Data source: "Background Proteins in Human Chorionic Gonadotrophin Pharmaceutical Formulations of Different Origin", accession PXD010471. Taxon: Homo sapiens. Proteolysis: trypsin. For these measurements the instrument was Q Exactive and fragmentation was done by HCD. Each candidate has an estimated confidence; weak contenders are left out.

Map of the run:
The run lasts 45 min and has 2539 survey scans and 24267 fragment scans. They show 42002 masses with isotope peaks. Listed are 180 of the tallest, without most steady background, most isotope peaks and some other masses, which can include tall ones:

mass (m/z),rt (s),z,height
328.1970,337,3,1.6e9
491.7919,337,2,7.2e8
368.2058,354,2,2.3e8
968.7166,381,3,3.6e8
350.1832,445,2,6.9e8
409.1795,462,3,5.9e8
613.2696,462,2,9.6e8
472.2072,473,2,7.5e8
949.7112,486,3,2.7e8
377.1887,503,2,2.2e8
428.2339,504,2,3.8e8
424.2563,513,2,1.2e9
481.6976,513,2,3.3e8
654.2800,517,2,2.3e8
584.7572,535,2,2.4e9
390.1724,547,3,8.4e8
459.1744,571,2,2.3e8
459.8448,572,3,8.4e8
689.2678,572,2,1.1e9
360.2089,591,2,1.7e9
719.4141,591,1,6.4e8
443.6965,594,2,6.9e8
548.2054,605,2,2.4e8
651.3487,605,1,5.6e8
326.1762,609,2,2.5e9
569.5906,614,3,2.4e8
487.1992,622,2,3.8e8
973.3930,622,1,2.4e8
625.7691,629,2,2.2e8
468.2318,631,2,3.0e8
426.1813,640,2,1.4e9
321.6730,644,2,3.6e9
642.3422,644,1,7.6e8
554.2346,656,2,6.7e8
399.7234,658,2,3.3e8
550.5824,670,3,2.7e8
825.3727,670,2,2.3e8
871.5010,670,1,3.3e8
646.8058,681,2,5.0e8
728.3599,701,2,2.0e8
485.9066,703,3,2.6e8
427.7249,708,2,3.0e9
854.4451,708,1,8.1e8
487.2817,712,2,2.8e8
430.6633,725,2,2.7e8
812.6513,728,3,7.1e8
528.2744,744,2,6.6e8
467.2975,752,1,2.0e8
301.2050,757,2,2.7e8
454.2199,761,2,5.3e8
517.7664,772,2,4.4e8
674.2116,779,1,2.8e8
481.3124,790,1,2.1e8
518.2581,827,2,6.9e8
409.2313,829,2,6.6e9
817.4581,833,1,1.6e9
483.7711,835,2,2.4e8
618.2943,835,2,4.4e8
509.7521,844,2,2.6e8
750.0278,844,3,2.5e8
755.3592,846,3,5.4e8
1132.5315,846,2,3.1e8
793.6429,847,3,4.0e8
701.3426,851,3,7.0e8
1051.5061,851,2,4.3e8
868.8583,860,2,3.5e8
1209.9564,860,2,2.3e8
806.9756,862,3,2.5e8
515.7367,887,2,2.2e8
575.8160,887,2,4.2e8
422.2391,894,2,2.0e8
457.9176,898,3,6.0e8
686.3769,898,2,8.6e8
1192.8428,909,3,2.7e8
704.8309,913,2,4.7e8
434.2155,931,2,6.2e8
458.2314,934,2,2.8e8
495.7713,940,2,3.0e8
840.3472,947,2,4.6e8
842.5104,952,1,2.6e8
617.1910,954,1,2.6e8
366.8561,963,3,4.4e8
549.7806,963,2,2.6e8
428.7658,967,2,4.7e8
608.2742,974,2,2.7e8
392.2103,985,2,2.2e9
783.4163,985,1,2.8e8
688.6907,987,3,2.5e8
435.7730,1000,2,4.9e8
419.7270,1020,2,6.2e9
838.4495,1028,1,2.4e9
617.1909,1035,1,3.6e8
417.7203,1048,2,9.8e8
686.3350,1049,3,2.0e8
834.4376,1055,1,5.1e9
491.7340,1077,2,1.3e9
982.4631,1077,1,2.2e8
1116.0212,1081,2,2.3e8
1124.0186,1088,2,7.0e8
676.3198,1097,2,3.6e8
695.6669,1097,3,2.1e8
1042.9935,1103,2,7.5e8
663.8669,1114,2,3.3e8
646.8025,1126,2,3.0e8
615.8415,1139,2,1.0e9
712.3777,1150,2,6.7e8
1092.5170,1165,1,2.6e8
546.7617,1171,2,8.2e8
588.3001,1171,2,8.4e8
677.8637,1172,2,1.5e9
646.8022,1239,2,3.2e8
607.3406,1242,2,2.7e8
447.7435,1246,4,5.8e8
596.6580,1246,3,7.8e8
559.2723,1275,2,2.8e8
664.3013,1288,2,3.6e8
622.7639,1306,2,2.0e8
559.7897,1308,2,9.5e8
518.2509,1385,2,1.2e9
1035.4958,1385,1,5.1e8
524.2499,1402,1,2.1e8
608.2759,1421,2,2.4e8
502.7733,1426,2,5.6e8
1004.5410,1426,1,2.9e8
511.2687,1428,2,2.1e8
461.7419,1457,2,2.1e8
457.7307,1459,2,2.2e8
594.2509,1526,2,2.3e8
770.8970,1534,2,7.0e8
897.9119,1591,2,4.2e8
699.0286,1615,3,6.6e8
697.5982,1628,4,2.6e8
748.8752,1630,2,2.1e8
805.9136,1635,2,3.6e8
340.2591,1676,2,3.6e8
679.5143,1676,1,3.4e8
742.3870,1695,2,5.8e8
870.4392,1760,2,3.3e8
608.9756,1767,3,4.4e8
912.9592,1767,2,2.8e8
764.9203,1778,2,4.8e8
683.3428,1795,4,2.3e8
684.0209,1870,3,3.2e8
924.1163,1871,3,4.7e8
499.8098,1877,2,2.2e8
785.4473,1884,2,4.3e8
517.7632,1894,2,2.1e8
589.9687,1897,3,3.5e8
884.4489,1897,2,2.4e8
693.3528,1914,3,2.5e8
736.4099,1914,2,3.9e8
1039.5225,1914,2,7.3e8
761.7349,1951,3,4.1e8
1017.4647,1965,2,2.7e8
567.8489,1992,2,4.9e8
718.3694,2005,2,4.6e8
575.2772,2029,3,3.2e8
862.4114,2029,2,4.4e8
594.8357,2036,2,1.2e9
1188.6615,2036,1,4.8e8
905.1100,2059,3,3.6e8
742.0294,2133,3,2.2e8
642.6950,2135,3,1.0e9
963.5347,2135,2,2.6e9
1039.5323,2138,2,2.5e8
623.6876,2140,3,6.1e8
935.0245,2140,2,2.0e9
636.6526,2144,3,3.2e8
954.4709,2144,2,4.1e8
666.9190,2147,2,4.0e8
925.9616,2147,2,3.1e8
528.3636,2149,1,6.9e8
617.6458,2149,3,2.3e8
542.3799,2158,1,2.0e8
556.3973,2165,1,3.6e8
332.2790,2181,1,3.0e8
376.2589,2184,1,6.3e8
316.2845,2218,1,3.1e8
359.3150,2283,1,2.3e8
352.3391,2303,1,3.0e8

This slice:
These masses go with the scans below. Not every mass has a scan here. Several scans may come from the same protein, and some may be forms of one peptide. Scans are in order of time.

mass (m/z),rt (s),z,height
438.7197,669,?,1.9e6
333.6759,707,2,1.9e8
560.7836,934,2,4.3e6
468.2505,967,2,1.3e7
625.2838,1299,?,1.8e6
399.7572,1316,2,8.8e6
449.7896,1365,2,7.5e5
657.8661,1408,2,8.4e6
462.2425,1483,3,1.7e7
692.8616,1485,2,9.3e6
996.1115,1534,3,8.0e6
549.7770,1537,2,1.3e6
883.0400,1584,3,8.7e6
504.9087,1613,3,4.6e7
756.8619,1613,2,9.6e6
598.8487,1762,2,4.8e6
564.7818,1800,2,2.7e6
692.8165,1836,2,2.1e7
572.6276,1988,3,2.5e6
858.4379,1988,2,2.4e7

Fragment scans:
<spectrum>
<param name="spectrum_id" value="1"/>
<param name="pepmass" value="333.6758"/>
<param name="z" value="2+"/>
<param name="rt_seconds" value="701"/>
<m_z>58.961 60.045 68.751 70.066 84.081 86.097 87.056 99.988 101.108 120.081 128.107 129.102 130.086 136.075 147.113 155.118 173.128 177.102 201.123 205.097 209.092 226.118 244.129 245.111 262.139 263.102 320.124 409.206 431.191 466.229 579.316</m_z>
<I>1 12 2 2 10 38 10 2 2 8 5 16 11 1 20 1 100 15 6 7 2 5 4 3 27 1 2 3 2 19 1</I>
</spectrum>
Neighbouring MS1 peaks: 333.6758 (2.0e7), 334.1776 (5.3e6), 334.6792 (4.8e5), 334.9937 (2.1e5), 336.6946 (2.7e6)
Assignment: no reliable match

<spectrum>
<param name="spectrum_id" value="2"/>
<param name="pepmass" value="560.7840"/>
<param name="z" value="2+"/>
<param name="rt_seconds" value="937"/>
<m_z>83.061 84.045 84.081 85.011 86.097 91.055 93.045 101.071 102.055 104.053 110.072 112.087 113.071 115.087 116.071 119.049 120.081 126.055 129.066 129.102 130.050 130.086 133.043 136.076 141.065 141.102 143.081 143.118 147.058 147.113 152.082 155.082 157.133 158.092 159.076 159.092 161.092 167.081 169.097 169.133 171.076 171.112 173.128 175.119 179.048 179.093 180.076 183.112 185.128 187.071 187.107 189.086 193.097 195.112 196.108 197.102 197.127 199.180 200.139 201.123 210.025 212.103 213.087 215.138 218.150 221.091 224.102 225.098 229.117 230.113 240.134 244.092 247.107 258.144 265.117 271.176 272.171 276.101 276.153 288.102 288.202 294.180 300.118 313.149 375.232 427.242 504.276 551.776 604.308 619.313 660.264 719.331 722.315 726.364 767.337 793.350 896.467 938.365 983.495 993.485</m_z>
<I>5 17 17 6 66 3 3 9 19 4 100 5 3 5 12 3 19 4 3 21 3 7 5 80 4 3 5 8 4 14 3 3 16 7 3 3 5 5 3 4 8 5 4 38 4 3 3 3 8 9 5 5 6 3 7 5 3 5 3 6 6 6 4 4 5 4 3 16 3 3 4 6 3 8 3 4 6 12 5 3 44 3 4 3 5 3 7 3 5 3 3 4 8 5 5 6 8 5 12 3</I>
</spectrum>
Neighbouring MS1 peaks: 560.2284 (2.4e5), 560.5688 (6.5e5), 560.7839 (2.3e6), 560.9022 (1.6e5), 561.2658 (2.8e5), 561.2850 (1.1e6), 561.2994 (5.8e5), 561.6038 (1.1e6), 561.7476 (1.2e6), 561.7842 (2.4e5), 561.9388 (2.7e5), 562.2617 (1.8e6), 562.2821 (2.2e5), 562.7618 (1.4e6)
Assignment: unknown

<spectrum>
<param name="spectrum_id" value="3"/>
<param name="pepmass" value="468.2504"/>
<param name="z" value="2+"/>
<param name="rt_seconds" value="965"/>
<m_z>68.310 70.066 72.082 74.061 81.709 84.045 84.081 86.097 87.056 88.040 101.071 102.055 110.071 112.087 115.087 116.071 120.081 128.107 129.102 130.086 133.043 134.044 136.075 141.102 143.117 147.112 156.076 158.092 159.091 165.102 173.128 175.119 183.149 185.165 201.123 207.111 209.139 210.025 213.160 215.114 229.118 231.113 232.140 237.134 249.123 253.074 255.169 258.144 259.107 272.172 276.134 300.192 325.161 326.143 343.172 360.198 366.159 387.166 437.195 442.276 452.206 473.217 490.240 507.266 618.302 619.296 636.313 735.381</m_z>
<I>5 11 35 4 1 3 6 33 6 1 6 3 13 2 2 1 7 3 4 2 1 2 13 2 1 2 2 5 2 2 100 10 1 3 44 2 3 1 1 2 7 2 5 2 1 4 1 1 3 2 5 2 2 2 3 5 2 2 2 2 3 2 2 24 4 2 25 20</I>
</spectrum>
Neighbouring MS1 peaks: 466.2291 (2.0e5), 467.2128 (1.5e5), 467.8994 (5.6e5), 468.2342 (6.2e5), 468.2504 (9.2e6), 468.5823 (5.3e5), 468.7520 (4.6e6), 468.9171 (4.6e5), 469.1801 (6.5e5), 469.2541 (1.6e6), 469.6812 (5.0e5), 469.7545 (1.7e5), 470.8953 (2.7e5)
Assignment: SLVEFQGR (confident)
Explained peaks:
72.082 → imm V
84.045 → imm E-H2O
86.097 → imm L/I
101.071 → imm Q
102.055 → imm E
112.087 → imm R-NH3
120.081 → imm F
158.092 → y(1)-NH3
173.128 → a(2)
175.119 → y(1)
185.165 → int(LV-CO)
201.123 → b(2)
213.160 → int(LV)
215.114 → y(2)-NH3
229.118 → int(VE)
232.140 → y(2)
276.134 → int(FQ)
300.192 → b(3)
343.172 → y(3)-NH3
360.198 → y(3)
490.240 → y(4)-NH3
507.266 → y(4)
618.302 → y(5)-H2O
636.313 → y(5)
735.381 → y(6)

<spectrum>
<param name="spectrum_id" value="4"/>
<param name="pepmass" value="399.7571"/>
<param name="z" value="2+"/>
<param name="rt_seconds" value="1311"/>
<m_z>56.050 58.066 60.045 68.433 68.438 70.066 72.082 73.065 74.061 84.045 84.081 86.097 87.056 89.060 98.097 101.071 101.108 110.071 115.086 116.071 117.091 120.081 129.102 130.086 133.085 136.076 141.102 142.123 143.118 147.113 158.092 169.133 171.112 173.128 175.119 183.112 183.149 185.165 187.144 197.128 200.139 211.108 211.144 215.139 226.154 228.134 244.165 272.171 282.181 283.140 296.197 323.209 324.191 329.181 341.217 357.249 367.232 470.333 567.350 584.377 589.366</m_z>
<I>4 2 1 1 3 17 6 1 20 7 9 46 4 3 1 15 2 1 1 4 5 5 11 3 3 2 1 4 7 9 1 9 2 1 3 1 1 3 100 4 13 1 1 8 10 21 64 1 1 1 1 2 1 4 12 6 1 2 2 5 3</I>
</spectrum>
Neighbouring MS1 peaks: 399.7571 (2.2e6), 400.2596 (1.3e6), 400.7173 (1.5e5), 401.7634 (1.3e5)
Assignment: TLNLLPK (confident)
Explained peaks:
70.066 → imm P
74.061 → a(1)
84.081 → imm K-NH3
86.097 → imm L/I
87.056 → imm N
101.108 → imm K
129.102 → y(1)-H2O
130.086 → y(1)-NH3
147.113 → y(1)
183.149 → int(LP-CO)
187.144 → a(2)
197.128 → b(2)-H2O
200.139 → int(LN-CO)
211.144 → int(LP)
215.139 → b(2)
226.154 → y(2)-H2O
228.134 → int(LN)
244.165 → y(2)
329.181 → b(3)
341.217 → int(LNL)
357.249 → y(3)
470.333 → y(4)
567.350 → y(5)-NH3
584.377 → y(5)

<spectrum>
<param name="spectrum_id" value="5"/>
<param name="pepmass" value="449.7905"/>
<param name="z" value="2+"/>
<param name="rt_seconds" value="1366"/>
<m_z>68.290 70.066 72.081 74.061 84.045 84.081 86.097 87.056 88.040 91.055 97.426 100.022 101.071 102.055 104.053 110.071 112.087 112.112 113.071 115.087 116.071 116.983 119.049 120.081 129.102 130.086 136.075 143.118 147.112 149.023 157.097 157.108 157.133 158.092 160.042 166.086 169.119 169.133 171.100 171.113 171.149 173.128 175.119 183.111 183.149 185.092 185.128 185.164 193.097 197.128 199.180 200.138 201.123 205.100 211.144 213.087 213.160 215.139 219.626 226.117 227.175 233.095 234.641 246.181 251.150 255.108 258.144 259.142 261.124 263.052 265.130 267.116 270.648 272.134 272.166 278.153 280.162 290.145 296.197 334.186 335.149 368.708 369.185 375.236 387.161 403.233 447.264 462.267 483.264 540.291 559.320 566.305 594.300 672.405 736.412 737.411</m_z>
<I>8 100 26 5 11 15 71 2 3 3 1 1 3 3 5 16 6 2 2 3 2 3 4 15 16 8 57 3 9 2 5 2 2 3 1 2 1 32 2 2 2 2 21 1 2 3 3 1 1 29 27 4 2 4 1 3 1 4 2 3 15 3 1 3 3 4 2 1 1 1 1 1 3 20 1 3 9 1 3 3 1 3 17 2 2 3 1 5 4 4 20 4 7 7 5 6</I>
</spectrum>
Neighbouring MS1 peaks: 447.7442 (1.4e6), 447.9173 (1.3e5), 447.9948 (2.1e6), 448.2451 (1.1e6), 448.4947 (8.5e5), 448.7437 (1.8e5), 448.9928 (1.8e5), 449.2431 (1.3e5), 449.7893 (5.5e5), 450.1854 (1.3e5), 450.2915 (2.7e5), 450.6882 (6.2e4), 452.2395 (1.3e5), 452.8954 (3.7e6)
Assignment: LILPSVTR (likely)
Explained peaks:
70.066 → imm P
72.081 → imm V
74.061 → imm T
86.097 → imm L/I
112.087 → imm R-NH3
157.097 → int(PS-CO)
157.108 → y(1)-H2O
158.092 → y(1)-NH3
173.128 → int(VT-CO)
175.119 → y(1)
183.111 → int(VT-H2O)
183.149 → int(LP-CO)
185.092 → int(PS)
199.180 → a(2)
201.123 → int(VT)
211.144 → int(LP)
227.175 → b(2)
259.142 → y(2)-NH3
280.162 → y(5)(2+)
375.236 → y(3)
462.267 → y(4)
559.320 → y(5)
672.405 → y(6)

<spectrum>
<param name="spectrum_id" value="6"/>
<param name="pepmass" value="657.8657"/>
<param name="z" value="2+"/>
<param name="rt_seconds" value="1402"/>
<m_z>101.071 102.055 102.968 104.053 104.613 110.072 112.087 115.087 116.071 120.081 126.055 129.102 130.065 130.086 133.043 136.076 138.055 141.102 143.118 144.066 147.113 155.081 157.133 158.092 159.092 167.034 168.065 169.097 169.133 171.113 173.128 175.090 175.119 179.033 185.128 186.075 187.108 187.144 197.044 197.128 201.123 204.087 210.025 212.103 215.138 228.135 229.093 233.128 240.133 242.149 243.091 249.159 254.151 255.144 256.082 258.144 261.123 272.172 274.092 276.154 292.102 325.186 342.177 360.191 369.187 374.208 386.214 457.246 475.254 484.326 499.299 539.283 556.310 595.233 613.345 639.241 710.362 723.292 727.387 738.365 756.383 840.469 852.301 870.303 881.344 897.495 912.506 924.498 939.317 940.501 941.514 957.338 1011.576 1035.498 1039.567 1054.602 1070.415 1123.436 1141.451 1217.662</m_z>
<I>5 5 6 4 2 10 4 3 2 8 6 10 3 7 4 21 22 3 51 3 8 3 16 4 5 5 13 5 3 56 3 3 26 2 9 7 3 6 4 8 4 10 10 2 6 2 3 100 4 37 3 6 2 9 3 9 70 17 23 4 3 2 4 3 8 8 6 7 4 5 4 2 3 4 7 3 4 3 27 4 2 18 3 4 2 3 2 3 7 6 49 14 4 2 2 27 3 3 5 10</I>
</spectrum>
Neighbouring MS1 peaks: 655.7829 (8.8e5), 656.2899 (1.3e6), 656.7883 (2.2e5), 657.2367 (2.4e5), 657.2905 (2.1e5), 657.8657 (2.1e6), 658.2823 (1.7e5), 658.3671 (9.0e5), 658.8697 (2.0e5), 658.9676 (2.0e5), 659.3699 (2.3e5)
Assignment: PYITINNLNPR (confident)
Explained peaks:
112.087 → imm R-NH3
136.076 → imm Y
158.092 → y(1)-NH3
175.119 → y(1)
187.144 → int(IT-CO)
197.128 → int(IT-H2O)
212.103 → int(NP)
215.138 → int(IT)
228.135 → int(IN)
229.093 → int(NN)
233.128 → a(2)
255.144 → y(2)-NH3
261.123 → b(2)
272.172 → y(2)
325.186 → int(LNP)
342.177 → int(INN)
369.187 → y(3)-NH3
374.208 → b(3)
386.214 → y(3)
457.246 → b(4)-H2O
475.254 → b(4)
499.299 → y(4)
613.345 → y(5)
710.362 → y(6)-NH3
727.387 → y(6)
840.469 → y(7)
924.498 → y(8)-NH3
941.514 → y(8)
1054.602 → y(9)
1217.662 → y(10)

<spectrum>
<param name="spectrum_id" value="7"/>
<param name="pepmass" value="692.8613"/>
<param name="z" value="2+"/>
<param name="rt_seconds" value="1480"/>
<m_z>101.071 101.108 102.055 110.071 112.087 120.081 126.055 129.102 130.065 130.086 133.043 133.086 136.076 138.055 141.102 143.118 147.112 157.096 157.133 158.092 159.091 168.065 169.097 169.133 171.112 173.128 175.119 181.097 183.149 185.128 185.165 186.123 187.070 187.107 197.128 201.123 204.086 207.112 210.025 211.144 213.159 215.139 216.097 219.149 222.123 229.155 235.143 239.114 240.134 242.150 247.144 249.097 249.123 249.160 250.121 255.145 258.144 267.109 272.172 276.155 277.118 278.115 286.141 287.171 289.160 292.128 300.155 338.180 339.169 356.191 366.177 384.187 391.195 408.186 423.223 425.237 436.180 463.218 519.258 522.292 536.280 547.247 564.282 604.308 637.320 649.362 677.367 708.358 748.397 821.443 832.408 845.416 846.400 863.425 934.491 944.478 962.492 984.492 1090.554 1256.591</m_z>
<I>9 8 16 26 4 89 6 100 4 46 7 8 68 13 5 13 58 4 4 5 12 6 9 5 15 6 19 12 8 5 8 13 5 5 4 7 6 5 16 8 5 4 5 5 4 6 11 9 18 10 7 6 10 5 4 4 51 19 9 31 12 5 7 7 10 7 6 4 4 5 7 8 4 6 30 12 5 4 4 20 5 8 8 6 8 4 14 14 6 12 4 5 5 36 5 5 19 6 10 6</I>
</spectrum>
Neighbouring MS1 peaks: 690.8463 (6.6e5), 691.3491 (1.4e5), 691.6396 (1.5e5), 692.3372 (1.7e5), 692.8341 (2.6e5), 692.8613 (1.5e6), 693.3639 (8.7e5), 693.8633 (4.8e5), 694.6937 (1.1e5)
Assignment: KGTNYLADVFEK (confident)
Explained peaks:
101.108 → a(1)
102.055 → imm E
120.081 → imm F
129.102 → y(1)-H2O
130.086 → y(1)-NH3
136.076 → imm Y
147.112 → y(1)
157.133 → int(LA-CO)
169.097 → b(2)-NH3
185.128 → int(LA)
186.123 → b(2)
187.070 → int(AD)
216.097 → int(TN)
219.149 → int(VF-CO)
247.144 → int(VF)
249.123 → int(FE-CO)
258.144 → y(2)-H2O
276.155 → y(2)
277.118 → int(FE)
278.115 → int(NY)
286.141 → int(ADV)
287.171 → b(3)
300.155 → int(LAD)
384.187 → b(4)-NH3
391.195 → int(NYL)
423.223 → y(3)
436.180 → int(GTNY)
463.218 → int(YLAD)
522.292 → y(4)
536.280 → a(5)
547.247 → b(5)-NH3
564.282 → b(5)
637.320 → y(5)
649.362 → a(6)
677.367 → b(6)
708.358 → y(6)
748.397 → b(7)
821.443 → y(7)
845.416 → b(8)-H2O
846.400 → b(8)-NH3
863.425 → b(8)
944.478 → b(9)-H2O
962.492 → b(9)

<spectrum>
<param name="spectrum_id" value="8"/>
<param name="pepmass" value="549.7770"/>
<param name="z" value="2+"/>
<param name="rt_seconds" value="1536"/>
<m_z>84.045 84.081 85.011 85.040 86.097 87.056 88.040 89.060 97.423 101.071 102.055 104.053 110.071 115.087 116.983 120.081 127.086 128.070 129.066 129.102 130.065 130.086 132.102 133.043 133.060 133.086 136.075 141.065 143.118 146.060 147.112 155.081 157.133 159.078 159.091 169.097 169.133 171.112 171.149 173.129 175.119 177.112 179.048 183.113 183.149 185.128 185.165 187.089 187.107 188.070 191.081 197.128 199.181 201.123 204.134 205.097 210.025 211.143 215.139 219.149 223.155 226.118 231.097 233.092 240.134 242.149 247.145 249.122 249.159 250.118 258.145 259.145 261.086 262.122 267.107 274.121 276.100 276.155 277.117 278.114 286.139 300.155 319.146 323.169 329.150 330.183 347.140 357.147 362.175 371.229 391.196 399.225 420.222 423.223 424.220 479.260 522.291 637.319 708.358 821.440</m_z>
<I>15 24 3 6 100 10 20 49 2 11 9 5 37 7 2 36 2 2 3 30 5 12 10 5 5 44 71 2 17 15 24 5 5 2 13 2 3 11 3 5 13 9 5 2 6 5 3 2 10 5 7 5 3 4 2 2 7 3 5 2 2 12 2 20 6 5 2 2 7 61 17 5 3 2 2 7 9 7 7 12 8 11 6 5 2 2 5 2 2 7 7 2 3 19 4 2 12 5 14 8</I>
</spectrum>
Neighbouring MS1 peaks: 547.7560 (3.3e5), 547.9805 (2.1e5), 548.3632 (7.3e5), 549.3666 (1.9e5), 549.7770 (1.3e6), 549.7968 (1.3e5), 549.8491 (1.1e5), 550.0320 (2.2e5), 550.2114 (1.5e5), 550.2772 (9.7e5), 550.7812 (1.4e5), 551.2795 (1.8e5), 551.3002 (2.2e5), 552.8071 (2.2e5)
Relative to scan 7, this peptide measures about 286.17 Da lighter. Shared peaks include scan 7's y(1), y(2), y(3), y(4), y(5), y(6) and y(7). Moved by the same mass: scan 7's b(5) to 278.114 (b(2) here), b(6) to 391.196 (b(3) here).
Assignment: NYLADVFEK (confident)
Explained peaks:
84.045 → imm E-H2O
84.081 → imm K-NH3
86.097 → imm L/I
87.056 → a(1)
88.040 → imm D
102.055 → imm E
120.081 → imm F
129.102 → y(1)-H2O
130.086 → y(1)-NH3
136.075 → imm Y
147.112 → y(1)
250.118 → a(2)
258.145 → y(2)-H2O
261.086 → b(2)-NH3
276.155 → y(2)
278.114 → b(2)
286.139 → int(ADV)
300.155 → int(LAD)
391.196 → b(3)
399.225 → int(LADV)
423.223 → y(3)
522.291 → y(4)
637.319 → y(5)
708.358 → y(6)
821.440 → y(7)

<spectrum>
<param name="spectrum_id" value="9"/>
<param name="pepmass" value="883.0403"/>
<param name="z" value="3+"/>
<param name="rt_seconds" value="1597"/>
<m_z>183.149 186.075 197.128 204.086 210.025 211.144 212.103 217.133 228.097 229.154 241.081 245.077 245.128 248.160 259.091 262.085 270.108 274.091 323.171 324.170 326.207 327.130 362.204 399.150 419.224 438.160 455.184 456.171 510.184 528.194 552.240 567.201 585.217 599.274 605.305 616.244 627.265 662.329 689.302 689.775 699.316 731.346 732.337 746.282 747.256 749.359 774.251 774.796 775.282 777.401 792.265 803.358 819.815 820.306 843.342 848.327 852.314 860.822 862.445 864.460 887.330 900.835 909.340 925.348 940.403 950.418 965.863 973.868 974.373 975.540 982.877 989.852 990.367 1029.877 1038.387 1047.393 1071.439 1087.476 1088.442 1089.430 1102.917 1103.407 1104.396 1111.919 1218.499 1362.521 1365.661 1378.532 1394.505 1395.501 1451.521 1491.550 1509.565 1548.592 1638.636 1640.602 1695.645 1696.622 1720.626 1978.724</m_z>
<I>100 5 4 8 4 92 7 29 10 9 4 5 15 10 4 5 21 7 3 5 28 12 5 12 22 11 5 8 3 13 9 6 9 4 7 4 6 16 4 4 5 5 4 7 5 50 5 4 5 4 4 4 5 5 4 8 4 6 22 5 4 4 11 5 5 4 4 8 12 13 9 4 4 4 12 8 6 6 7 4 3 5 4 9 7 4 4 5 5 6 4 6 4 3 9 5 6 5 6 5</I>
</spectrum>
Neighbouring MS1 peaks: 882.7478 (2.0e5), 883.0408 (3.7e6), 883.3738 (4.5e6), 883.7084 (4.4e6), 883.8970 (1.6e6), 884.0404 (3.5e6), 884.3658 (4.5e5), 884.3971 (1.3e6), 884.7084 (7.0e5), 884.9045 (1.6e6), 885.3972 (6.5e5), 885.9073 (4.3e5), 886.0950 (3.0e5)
Assignment: FPPQNDHNHMC[Carbamidomethyl]MEGPGDEEVPLP (confident)
Explained peaks:
211.144 → y(2)-H2O
212.103 → int(GPG)
217.133 → a(2)
229.154 → y(2)
245.128 → b(2)
270.108 → int(PGD)
323.171 → int(PPQ)
324.170 → b(3)-H2O
326.207 → y(3)
327.130 → int(GPGD)
399.150 → int(PGDE)
528.194 → int(PGDEE)
552.240 → int(PPQND)
627.265 → int(PGDEEV)
689.302 → int(PPQNDH)
689.775 → b(11)(2+)
699.316 → b(6)
746.282 → b(12)-H2O(2+)
819.815 → b(13)(2+)
848.327 → b(14)(2+)
925.348 → b(16)(2+)
950.418 → b(8)
973.868 → b(17)-H2O(2+)
974.373 → b(17)-NH3(2+)
982.877 → b(17)(2+)
1038.387 → b(18)-H2O(2+)
1047.393 → b(18)(2+)
1087.476 → b(9)
1089.430 → y(19)(2+)
1102.917 → b(19)-H2O(2+)
1103.407 → b(19)-NH3(2+)
1111.919 → b(19)(2+)
1218.499 → b(10)
1378.532 → b(11)
1491.550 → b(12)-H2O
1509.565 → b(12)
1638.636 → b(13)
1695.645 → b(14)

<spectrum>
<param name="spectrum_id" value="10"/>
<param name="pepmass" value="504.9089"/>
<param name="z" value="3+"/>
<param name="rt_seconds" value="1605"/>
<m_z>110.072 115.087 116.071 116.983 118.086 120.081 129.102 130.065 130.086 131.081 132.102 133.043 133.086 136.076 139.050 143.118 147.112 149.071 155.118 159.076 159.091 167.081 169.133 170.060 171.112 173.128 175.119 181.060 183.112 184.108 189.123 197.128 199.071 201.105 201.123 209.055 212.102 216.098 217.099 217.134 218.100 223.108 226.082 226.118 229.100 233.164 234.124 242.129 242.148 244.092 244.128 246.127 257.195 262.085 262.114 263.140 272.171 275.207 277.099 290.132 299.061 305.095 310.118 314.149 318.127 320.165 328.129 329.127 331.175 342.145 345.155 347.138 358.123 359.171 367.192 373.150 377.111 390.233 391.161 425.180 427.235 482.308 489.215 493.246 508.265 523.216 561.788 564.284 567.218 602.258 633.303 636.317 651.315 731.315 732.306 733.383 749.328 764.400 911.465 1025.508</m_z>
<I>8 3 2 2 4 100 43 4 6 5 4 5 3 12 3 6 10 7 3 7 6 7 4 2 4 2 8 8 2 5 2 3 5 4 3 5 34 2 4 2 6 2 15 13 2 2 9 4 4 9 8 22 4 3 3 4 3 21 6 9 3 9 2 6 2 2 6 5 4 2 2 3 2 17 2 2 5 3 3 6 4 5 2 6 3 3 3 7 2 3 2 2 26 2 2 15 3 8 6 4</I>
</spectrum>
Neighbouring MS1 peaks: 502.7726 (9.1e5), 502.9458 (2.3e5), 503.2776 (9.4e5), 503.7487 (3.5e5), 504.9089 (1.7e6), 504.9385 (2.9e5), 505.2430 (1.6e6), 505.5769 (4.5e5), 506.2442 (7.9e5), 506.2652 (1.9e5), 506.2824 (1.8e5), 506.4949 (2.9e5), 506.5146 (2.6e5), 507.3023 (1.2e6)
Assignment: ENFPNFLSACDKK (confident)
Explained peaks:
120.081 → imm F
129.102 → y(1)-H2O
130.086 → y(1)-NH3
147.112 → y(1)
216.098 → a(2)
226.082 → b(2)-H2O
244.092 → b(2)
257.195 → y(2)-H2O
262.085 → int(SAC)
275.207 → y(2)
347.138 → int(CDK)
359.171 → int(NFP)
373.150 → b(3)-H2O
377.111 → int(SACD)
390.233 → y(3)
391.161 → b(3)
493.246 → y(4)
561.788 → y(10)(2+)
564.284 → y(5)
602.258 → b(5)
633.303 → y(6)-H2O
651.315 → y(6)
731.315 → b(6)-H2O
732.306 → b(6)-NH3
749.328 → b(6)
764.400 → y(7)
911.465 → y(8)
1025.508 → y(9)

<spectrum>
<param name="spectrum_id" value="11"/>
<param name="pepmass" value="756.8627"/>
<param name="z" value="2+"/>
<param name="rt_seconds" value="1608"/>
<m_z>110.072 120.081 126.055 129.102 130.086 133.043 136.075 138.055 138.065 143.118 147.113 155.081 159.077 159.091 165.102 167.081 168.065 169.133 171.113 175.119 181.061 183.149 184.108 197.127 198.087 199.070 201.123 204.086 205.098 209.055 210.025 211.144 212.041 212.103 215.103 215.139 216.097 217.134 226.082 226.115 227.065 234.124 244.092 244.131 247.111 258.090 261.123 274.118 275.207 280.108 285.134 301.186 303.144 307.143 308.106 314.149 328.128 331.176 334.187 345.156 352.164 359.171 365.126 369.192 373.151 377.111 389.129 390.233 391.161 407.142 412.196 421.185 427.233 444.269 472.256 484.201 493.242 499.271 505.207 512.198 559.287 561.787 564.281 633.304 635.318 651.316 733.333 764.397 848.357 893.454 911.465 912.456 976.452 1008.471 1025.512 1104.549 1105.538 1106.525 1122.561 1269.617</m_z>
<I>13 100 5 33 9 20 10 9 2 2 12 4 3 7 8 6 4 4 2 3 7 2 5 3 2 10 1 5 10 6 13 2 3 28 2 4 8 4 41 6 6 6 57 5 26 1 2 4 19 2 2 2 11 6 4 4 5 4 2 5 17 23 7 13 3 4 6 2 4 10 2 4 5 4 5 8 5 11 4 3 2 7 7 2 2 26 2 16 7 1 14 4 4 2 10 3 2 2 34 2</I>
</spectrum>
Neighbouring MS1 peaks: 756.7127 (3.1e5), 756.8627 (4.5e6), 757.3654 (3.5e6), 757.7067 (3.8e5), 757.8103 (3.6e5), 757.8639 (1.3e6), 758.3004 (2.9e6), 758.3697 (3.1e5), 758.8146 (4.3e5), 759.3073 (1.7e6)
The same neutral mass as scan 10, in a different charge state and at about the same time. The peaks in common include that scan's y(3), y(4), y(5), y(6), y(7), y(8), y(9) and y(10)(2+).
Assignment: ENFPNFLSACDKK (confident)
Explained peaks:
120.081 → imm F
129.102 → y(1)-H2O
130.086 → y(1)-NH3
147.113 → y(1)
159.077 → int(SA)
184.108 → int(PN-CO)
201.123 → int(LS)
212.103 → int(PN)
216.097 → a(2)
226.082 → b(2)-H2O
227.065 → b(2)-NH3
244.092 → b(2)
244.131 → int(DK)
275.207 → y(2)
359.171 → int(NFP)
373.151 → b(3)-H2O
377.111 → int(SACD)
390.233 → y(3)
391.161 → b(3)
472.256 → int(PNFL)
493.242 → y(4)
559.287 → int(PNFLS)
561.787 → y(10)(2+)
564.281 → y(5)
633.304 → y(6)-H2O
635.318 → y(11)(2+)
651.316 → y(6)
764.397 → y(7)
893.454 → y(8)-H2O
911.465 → y(8)
1008.471 → y(9)-NH3
1025.512 → y(9)
1104.549 → y(10)-H2O
1105.538 → y(10)-NH3
1122.561 → y(10)
1269.617 → y(11)

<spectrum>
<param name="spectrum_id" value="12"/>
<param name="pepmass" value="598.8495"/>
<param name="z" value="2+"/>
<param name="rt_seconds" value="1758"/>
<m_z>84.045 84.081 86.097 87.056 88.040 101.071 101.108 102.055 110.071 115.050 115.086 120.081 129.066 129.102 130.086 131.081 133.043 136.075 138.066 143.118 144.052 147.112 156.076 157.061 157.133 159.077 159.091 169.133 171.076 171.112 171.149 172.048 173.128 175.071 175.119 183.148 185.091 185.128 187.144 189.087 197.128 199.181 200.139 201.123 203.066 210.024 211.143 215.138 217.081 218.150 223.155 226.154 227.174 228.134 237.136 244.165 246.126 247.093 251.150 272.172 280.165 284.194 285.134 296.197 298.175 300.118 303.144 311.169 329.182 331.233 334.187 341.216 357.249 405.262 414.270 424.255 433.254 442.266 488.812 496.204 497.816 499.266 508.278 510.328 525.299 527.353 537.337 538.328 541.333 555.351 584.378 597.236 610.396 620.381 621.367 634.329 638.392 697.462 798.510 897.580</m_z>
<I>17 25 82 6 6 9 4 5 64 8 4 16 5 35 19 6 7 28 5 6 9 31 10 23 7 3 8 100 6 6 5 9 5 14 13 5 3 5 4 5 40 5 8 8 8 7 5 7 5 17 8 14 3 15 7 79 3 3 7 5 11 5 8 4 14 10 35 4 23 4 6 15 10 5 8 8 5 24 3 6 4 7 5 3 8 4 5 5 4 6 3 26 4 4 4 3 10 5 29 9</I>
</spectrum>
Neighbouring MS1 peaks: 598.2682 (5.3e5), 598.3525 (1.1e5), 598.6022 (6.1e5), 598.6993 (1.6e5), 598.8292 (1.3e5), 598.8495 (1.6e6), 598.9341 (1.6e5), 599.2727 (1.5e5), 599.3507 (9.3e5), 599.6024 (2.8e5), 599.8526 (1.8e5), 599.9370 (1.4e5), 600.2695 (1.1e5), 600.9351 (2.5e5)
Relative to scan 4, the neutral mass is about 398.18 Da heavier. The peaks in common include that scan's y(1), y(2), y(3) and y(5).
Assignment: SDPVTLNLLPK (confident)
Explained peaks:
84.081 → imm K-NH3
86.097 → imm L/I
87.056 → imm N
88.040 → imm D
101.108 → imm K
129.102 → y(1)-H2O
130.086 → y(1)-NH3
147.112 → y(1)
175.071 → a(2)
203.066 → b(2)
226.154 → y(2)-H2O
244.165 → y(2)
280.165 → int(PVT-H2O)
298.175 → int(PVT)
300.118 → b(3)
311.169 → int(TLN-H2O)
329.182 → int(TLN)
341.216 → int(LNL)
357.249 → y(3)
442.266 → int(TLNL)
488.812 → y(9)-H2O(2+)
497.816 → y(9)(2+)
525.299 → int(PVTLN)
584.378 → y(5)
697.462 → y(6)
798.510 → y(7)
897.580 → y(8)

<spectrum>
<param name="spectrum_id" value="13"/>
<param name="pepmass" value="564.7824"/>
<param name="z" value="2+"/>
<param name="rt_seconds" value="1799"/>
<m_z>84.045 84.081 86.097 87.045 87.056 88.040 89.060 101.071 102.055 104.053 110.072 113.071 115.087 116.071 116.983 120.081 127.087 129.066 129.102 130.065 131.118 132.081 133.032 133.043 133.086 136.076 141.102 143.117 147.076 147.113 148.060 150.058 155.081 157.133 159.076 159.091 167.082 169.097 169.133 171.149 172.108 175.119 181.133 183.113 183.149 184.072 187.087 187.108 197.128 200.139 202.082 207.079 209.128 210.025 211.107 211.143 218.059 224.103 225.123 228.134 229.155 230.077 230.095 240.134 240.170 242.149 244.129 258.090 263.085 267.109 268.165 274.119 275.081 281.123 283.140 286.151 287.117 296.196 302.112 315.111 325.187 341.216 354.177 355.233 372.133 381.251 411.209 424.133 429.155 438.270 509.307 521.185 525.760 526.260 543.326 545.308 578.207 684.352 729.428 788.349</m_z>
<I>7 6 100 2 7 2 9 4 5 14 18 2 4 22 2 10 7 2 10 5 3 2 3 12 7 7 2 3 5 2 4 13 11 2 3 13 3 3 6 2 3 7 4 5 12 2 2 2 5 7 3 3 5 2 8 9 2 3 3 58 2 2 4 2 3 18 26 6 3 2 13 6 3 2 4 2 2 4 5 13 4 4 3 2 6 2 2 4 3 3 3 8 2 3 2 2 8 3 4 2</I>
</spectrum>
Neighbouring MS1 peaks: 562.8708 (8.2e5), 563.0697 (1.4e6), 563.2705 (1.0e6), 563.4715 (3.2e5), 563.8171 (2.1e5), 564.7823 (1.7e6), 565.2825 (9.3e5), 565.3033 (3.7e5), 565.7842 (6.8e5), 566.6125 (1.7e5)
Assignment: INIPIGPC[Carbamidomethyl]GGM (confident)
Explained peaks:
86.097 → imm L/I
87.056 → imm N
104.053 → imm M
133.043 → imm C(cam)
150.058 → y(1)
200.139 → a(2)
207.079 → y(2)
211.107 → b(2)-NH3
228.134 → b(2)
268.165 → int(PIG)
275.081 → int(C[Carbamidomethyl]GG)
315.111 → int(GPC[Carbamidomethyl])
325.187 → int(NIP)
341.216 → b(3)
372.133 → int(GPC[Carbamidomethyl]G)
381.251 → int(IPIG)
424.133 → y(4)
438.270 → b(4)
521.185 → y(5)
578.207 → y(6)
788.349 → y(8)

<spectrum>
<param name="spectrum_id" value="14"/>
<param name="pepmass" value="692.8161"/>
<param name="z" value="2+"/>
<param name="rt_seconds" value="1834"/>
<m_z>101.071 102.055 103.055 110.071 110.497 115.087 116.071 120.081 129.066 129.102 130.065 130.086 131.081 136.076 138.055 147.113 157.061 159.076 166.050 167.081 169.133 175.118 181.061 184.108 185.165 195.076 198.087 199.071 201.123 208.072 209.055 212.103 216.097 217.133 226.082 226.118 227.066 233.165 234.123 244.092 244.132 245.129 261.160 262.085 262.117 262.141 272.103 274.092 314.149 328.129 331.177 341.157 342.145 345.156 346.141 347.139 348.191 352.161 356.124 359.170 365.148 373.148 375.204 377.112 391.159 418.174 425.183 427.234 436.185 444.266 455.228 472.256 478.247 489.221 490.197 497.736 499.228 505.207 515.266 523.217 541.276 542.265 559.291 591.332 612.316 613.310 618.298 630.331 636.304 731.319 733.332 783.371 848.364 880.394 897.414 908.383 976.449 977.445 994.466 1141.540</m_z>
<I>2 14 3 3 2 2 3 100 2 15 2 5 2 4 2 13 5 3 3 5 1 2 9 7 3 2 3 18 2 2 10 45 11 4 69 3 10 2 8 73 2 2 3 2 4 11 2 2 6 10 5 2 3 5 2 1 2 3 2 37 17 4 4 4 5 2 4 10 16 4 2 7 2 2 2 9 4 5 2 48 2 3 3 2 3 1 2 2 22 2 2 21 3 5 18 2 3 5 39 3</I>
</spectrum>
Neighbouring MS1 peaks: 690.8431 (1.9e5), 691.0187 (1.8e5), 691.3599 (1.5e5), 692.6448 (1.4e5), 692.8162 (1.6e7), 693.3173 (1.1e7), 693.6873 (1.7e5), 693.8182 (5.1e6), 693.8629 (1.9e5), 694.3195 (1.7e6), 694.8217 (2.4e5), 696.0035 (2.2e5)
Relative to scan 10, this peptide measures about 128.09 Da lighter. Recurring here: scan 10's b(2), b(3) and y(1). Shifted by that mass: scan 10's y(3) to 262.141 (y(2) here), y(5) to 436.185 (y(4) here), y(6) to 523.217 (y(5) here), y(7) to 636.304 (y(6) here), y(8) to 783.371 (y(7) here).
Assignment: ENFPNFLSACDK (confident)
Explained peaks:
102.055 → a(1)
120.081 → imm F
129.102 → y(1)-H2O
130.086 → y(1)-NH3
131.081 → int(SA-CO)
147.113 → y(1)
159.076 → int(SA)
184.108 → int(PN-CO)
201.123 → int(LS)
212.103 → int(PN)
216.097 → a(2)
217.133 → int(FP-CO)
226.082 → b(2)-H2O
227.066 → b(2)-NH3
233.165 → int(FL-CO)
234.123 → int(NF-CO)
244.092 → b(2)
244.132 → y(2)-H2O
245.129 → int(FP)
261.160 → int(FL)
262.085 → int(SAC)
262.117 → int(NF)
262.141 → y(2)
347.139 → y(3)-H2O
348.191 → int(FLS)
359.170 → int(NFP)
365.148 → y(3)
373.148 → b(3)-H2O
375.204 → int(NFL)
377.112 → int(SACD)
391.159 → b(3)
418.174 → y(4)-H2O
436.185 → y(4)
472.256 → int(PNFL)
489.221 → y(9)-NH3(2+)
497.736 → y(9)(2+)
505.207 → y(5)-H2O
523.217 → y(5)
636.304 → y(6)
731.319 → b(6)-H2O
783.371 → y(7)
880.394 → y(8)-NH3
897.414 → y(8)
976.449 → y(9)-H2O
977.445 → y(9)-NH3
994.466 → y(9)
1141.540 → y(10)

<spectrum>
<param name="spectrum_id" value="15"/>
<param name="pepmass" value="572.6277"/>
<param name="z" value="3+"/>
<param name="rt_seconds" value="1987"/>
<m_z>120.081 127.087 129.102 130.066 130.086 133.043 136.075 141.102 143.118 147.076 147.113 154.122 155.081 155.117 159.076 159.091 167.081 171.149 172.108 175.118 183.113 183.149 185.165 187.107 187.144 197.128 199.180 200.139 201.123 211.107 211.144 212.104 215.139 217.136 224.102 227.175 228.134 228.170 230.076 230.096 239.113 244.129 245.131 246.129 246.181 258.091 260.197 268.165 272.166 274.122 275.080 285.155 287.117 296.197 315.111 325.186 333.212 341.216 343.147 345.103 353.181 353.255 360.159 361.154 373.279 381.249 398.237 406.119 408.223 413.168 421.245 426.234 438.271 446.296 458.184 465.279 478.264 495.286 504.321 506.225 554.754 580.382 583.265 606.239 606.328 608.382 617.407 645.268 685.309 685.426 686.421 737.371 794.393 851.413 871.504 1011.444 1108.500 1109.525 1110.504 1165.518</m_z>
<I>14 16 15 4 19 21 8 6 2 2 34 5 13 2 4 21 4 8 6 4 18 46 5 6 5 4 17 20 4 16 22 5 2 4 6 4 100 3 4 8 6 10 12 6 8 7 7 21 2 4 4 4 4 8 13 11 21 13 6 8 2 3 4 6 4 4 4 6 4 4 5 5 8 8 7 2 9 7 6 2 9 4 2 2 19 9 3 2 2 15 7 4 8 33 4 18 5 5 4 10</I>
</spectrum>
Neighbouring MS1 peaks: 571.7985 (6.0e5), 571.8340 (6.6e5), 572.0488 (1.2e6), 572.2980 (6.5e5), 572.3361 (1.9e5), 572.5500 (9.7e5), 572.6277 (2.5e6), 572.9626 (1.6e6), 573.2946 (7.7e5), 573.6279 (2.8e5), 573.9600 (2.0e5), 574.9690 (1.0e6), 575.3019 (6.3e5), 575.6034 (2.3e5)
Compared with scan 13, this peptide measures about 587.31 Da heavier. Recurring here: scan 13's b(2), b(3) and b(4). Shifted by that mass: scan 13's y(1) to 737.371 (y(6) here), y(2) to 794.393 (y(7) here), y(4) to 1011.444 (y(9) here), y(5) to 1108.500 (y(10) here), y(6) to 1165.518 (y(11) here).
Assignment: INIPIGPC[Carbamidomethyl]GGMC[Carbamidomethyl]LSVK (confident)
Explained peaks:
129.102 → y(1)-H2O
130.086 → y(1)-NH3
133.043 → imm C(cam)
147.113 → y(1)
200.139 → a(2)
211.107 → b(2)-NH3
215.139 → y(4)-NH3(2+)
228.134 → b(2)
228.170 → y(2)-H2O
246.181 → y(2)
268.165 → int(PIG)
275.080 → int(C[Carbamidomethyl]GG)
315.111 → int(GPC[Carbamidomethyl])
325.186 → int(NIP)
333.212 → y(3)
341.216 → b(3)
343.147 → int(C[Carbamidomethyl]LS-H2O)
361.154 → int(C[Carbamidomethyl]LS)
381.249 → int(IPIG)
406.119 → int(C[Carbamidomethyl]GGM)
421.245 → b(4)-NH3
438.271 → b(4)
446.296 → y(4)
506.225 → y(9)(2+)
554.754 → y(10)(2+)
580.382 → a(6)
583.265 → y(11)(2+)
606.328 → y(5)
608.382 → b(6)
737.371 → y(6)
794.393 → y(7)
851.413 → y(8)
1011.444 → y(9)
1108.500 → y(10)
1165.518 → y(11)

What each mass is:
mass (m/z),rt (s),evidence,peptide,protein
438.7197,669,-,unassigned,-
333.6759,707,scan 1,unassigned,-
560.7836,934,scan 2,unassigned,-
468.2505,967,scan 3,SLVEFQGR,MATN4
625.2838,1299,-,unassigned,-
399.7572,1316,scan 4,TLNLLPK,PSG1 (or a close relative)
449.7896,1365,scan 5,LILPSVTR (uncertain),"PSG1 (or a close relative), if the peptide is right"
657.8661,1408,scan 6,PYITINNLNPR,PSG1 (or a close relative)
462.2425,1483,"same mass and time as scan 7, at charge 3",KGTNYLADVFEK,S100A7
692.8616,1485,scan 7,KGTNYLADVFEK,S100A7
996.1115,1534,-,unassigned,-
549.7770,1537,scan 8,NYLADVFEK,S100A7
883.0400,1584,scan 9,FPPQNDHNHMC[Carbamidomethyl]MEGPGDEEVPLP,FZD4
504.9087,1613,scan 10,ENFPNFLSACDKK,S100A7 (or a close relative)
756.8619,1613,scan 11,ENFPNFLSACDKK,S100A7 (or a close relative)
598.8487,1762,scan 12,SDPVTLNLLPK,PSG1 (or a close relative)
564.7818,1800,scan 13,INIPIGPC[Carbamidomethyl]GGM,FZD4
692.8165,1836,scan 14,ENFPNFLSACDK,S100A7 (or a close relative)
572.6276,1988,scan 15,INIPIGPC[Carbamidomethyl]GGMC[Carbamidomethyl]LSVK,FZD4
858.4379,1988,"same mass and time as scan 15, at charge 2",INIPIGPC[Carbamidomethyl]GGMC[Carbamidomethyl]LSVK,FZD4

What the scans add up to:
- Scans 4, 6 and 12: 3 peptides of Pregnancy-specific beta-1-glycoprotein 1 (PSG1, P11464). These scans cover residues 228-238 and 242-252 of its 419 residues. Each could also come from a close relative. Scan 5 may belong here too.
- Scans 7, 8, 10, 11 and 14: 4 peptides of Protein S100-A7 (S100A7, P31151). These scans cover residues 38-61 of its 101 residues. 2 of the peptides could also come from a close relative.
- Scans 9, 13 and 15: 3 peptides of Frizzled-4 (FZD4, Q9ULV1). These scans cover residues 110-125 and 148-170 of its 537 residues.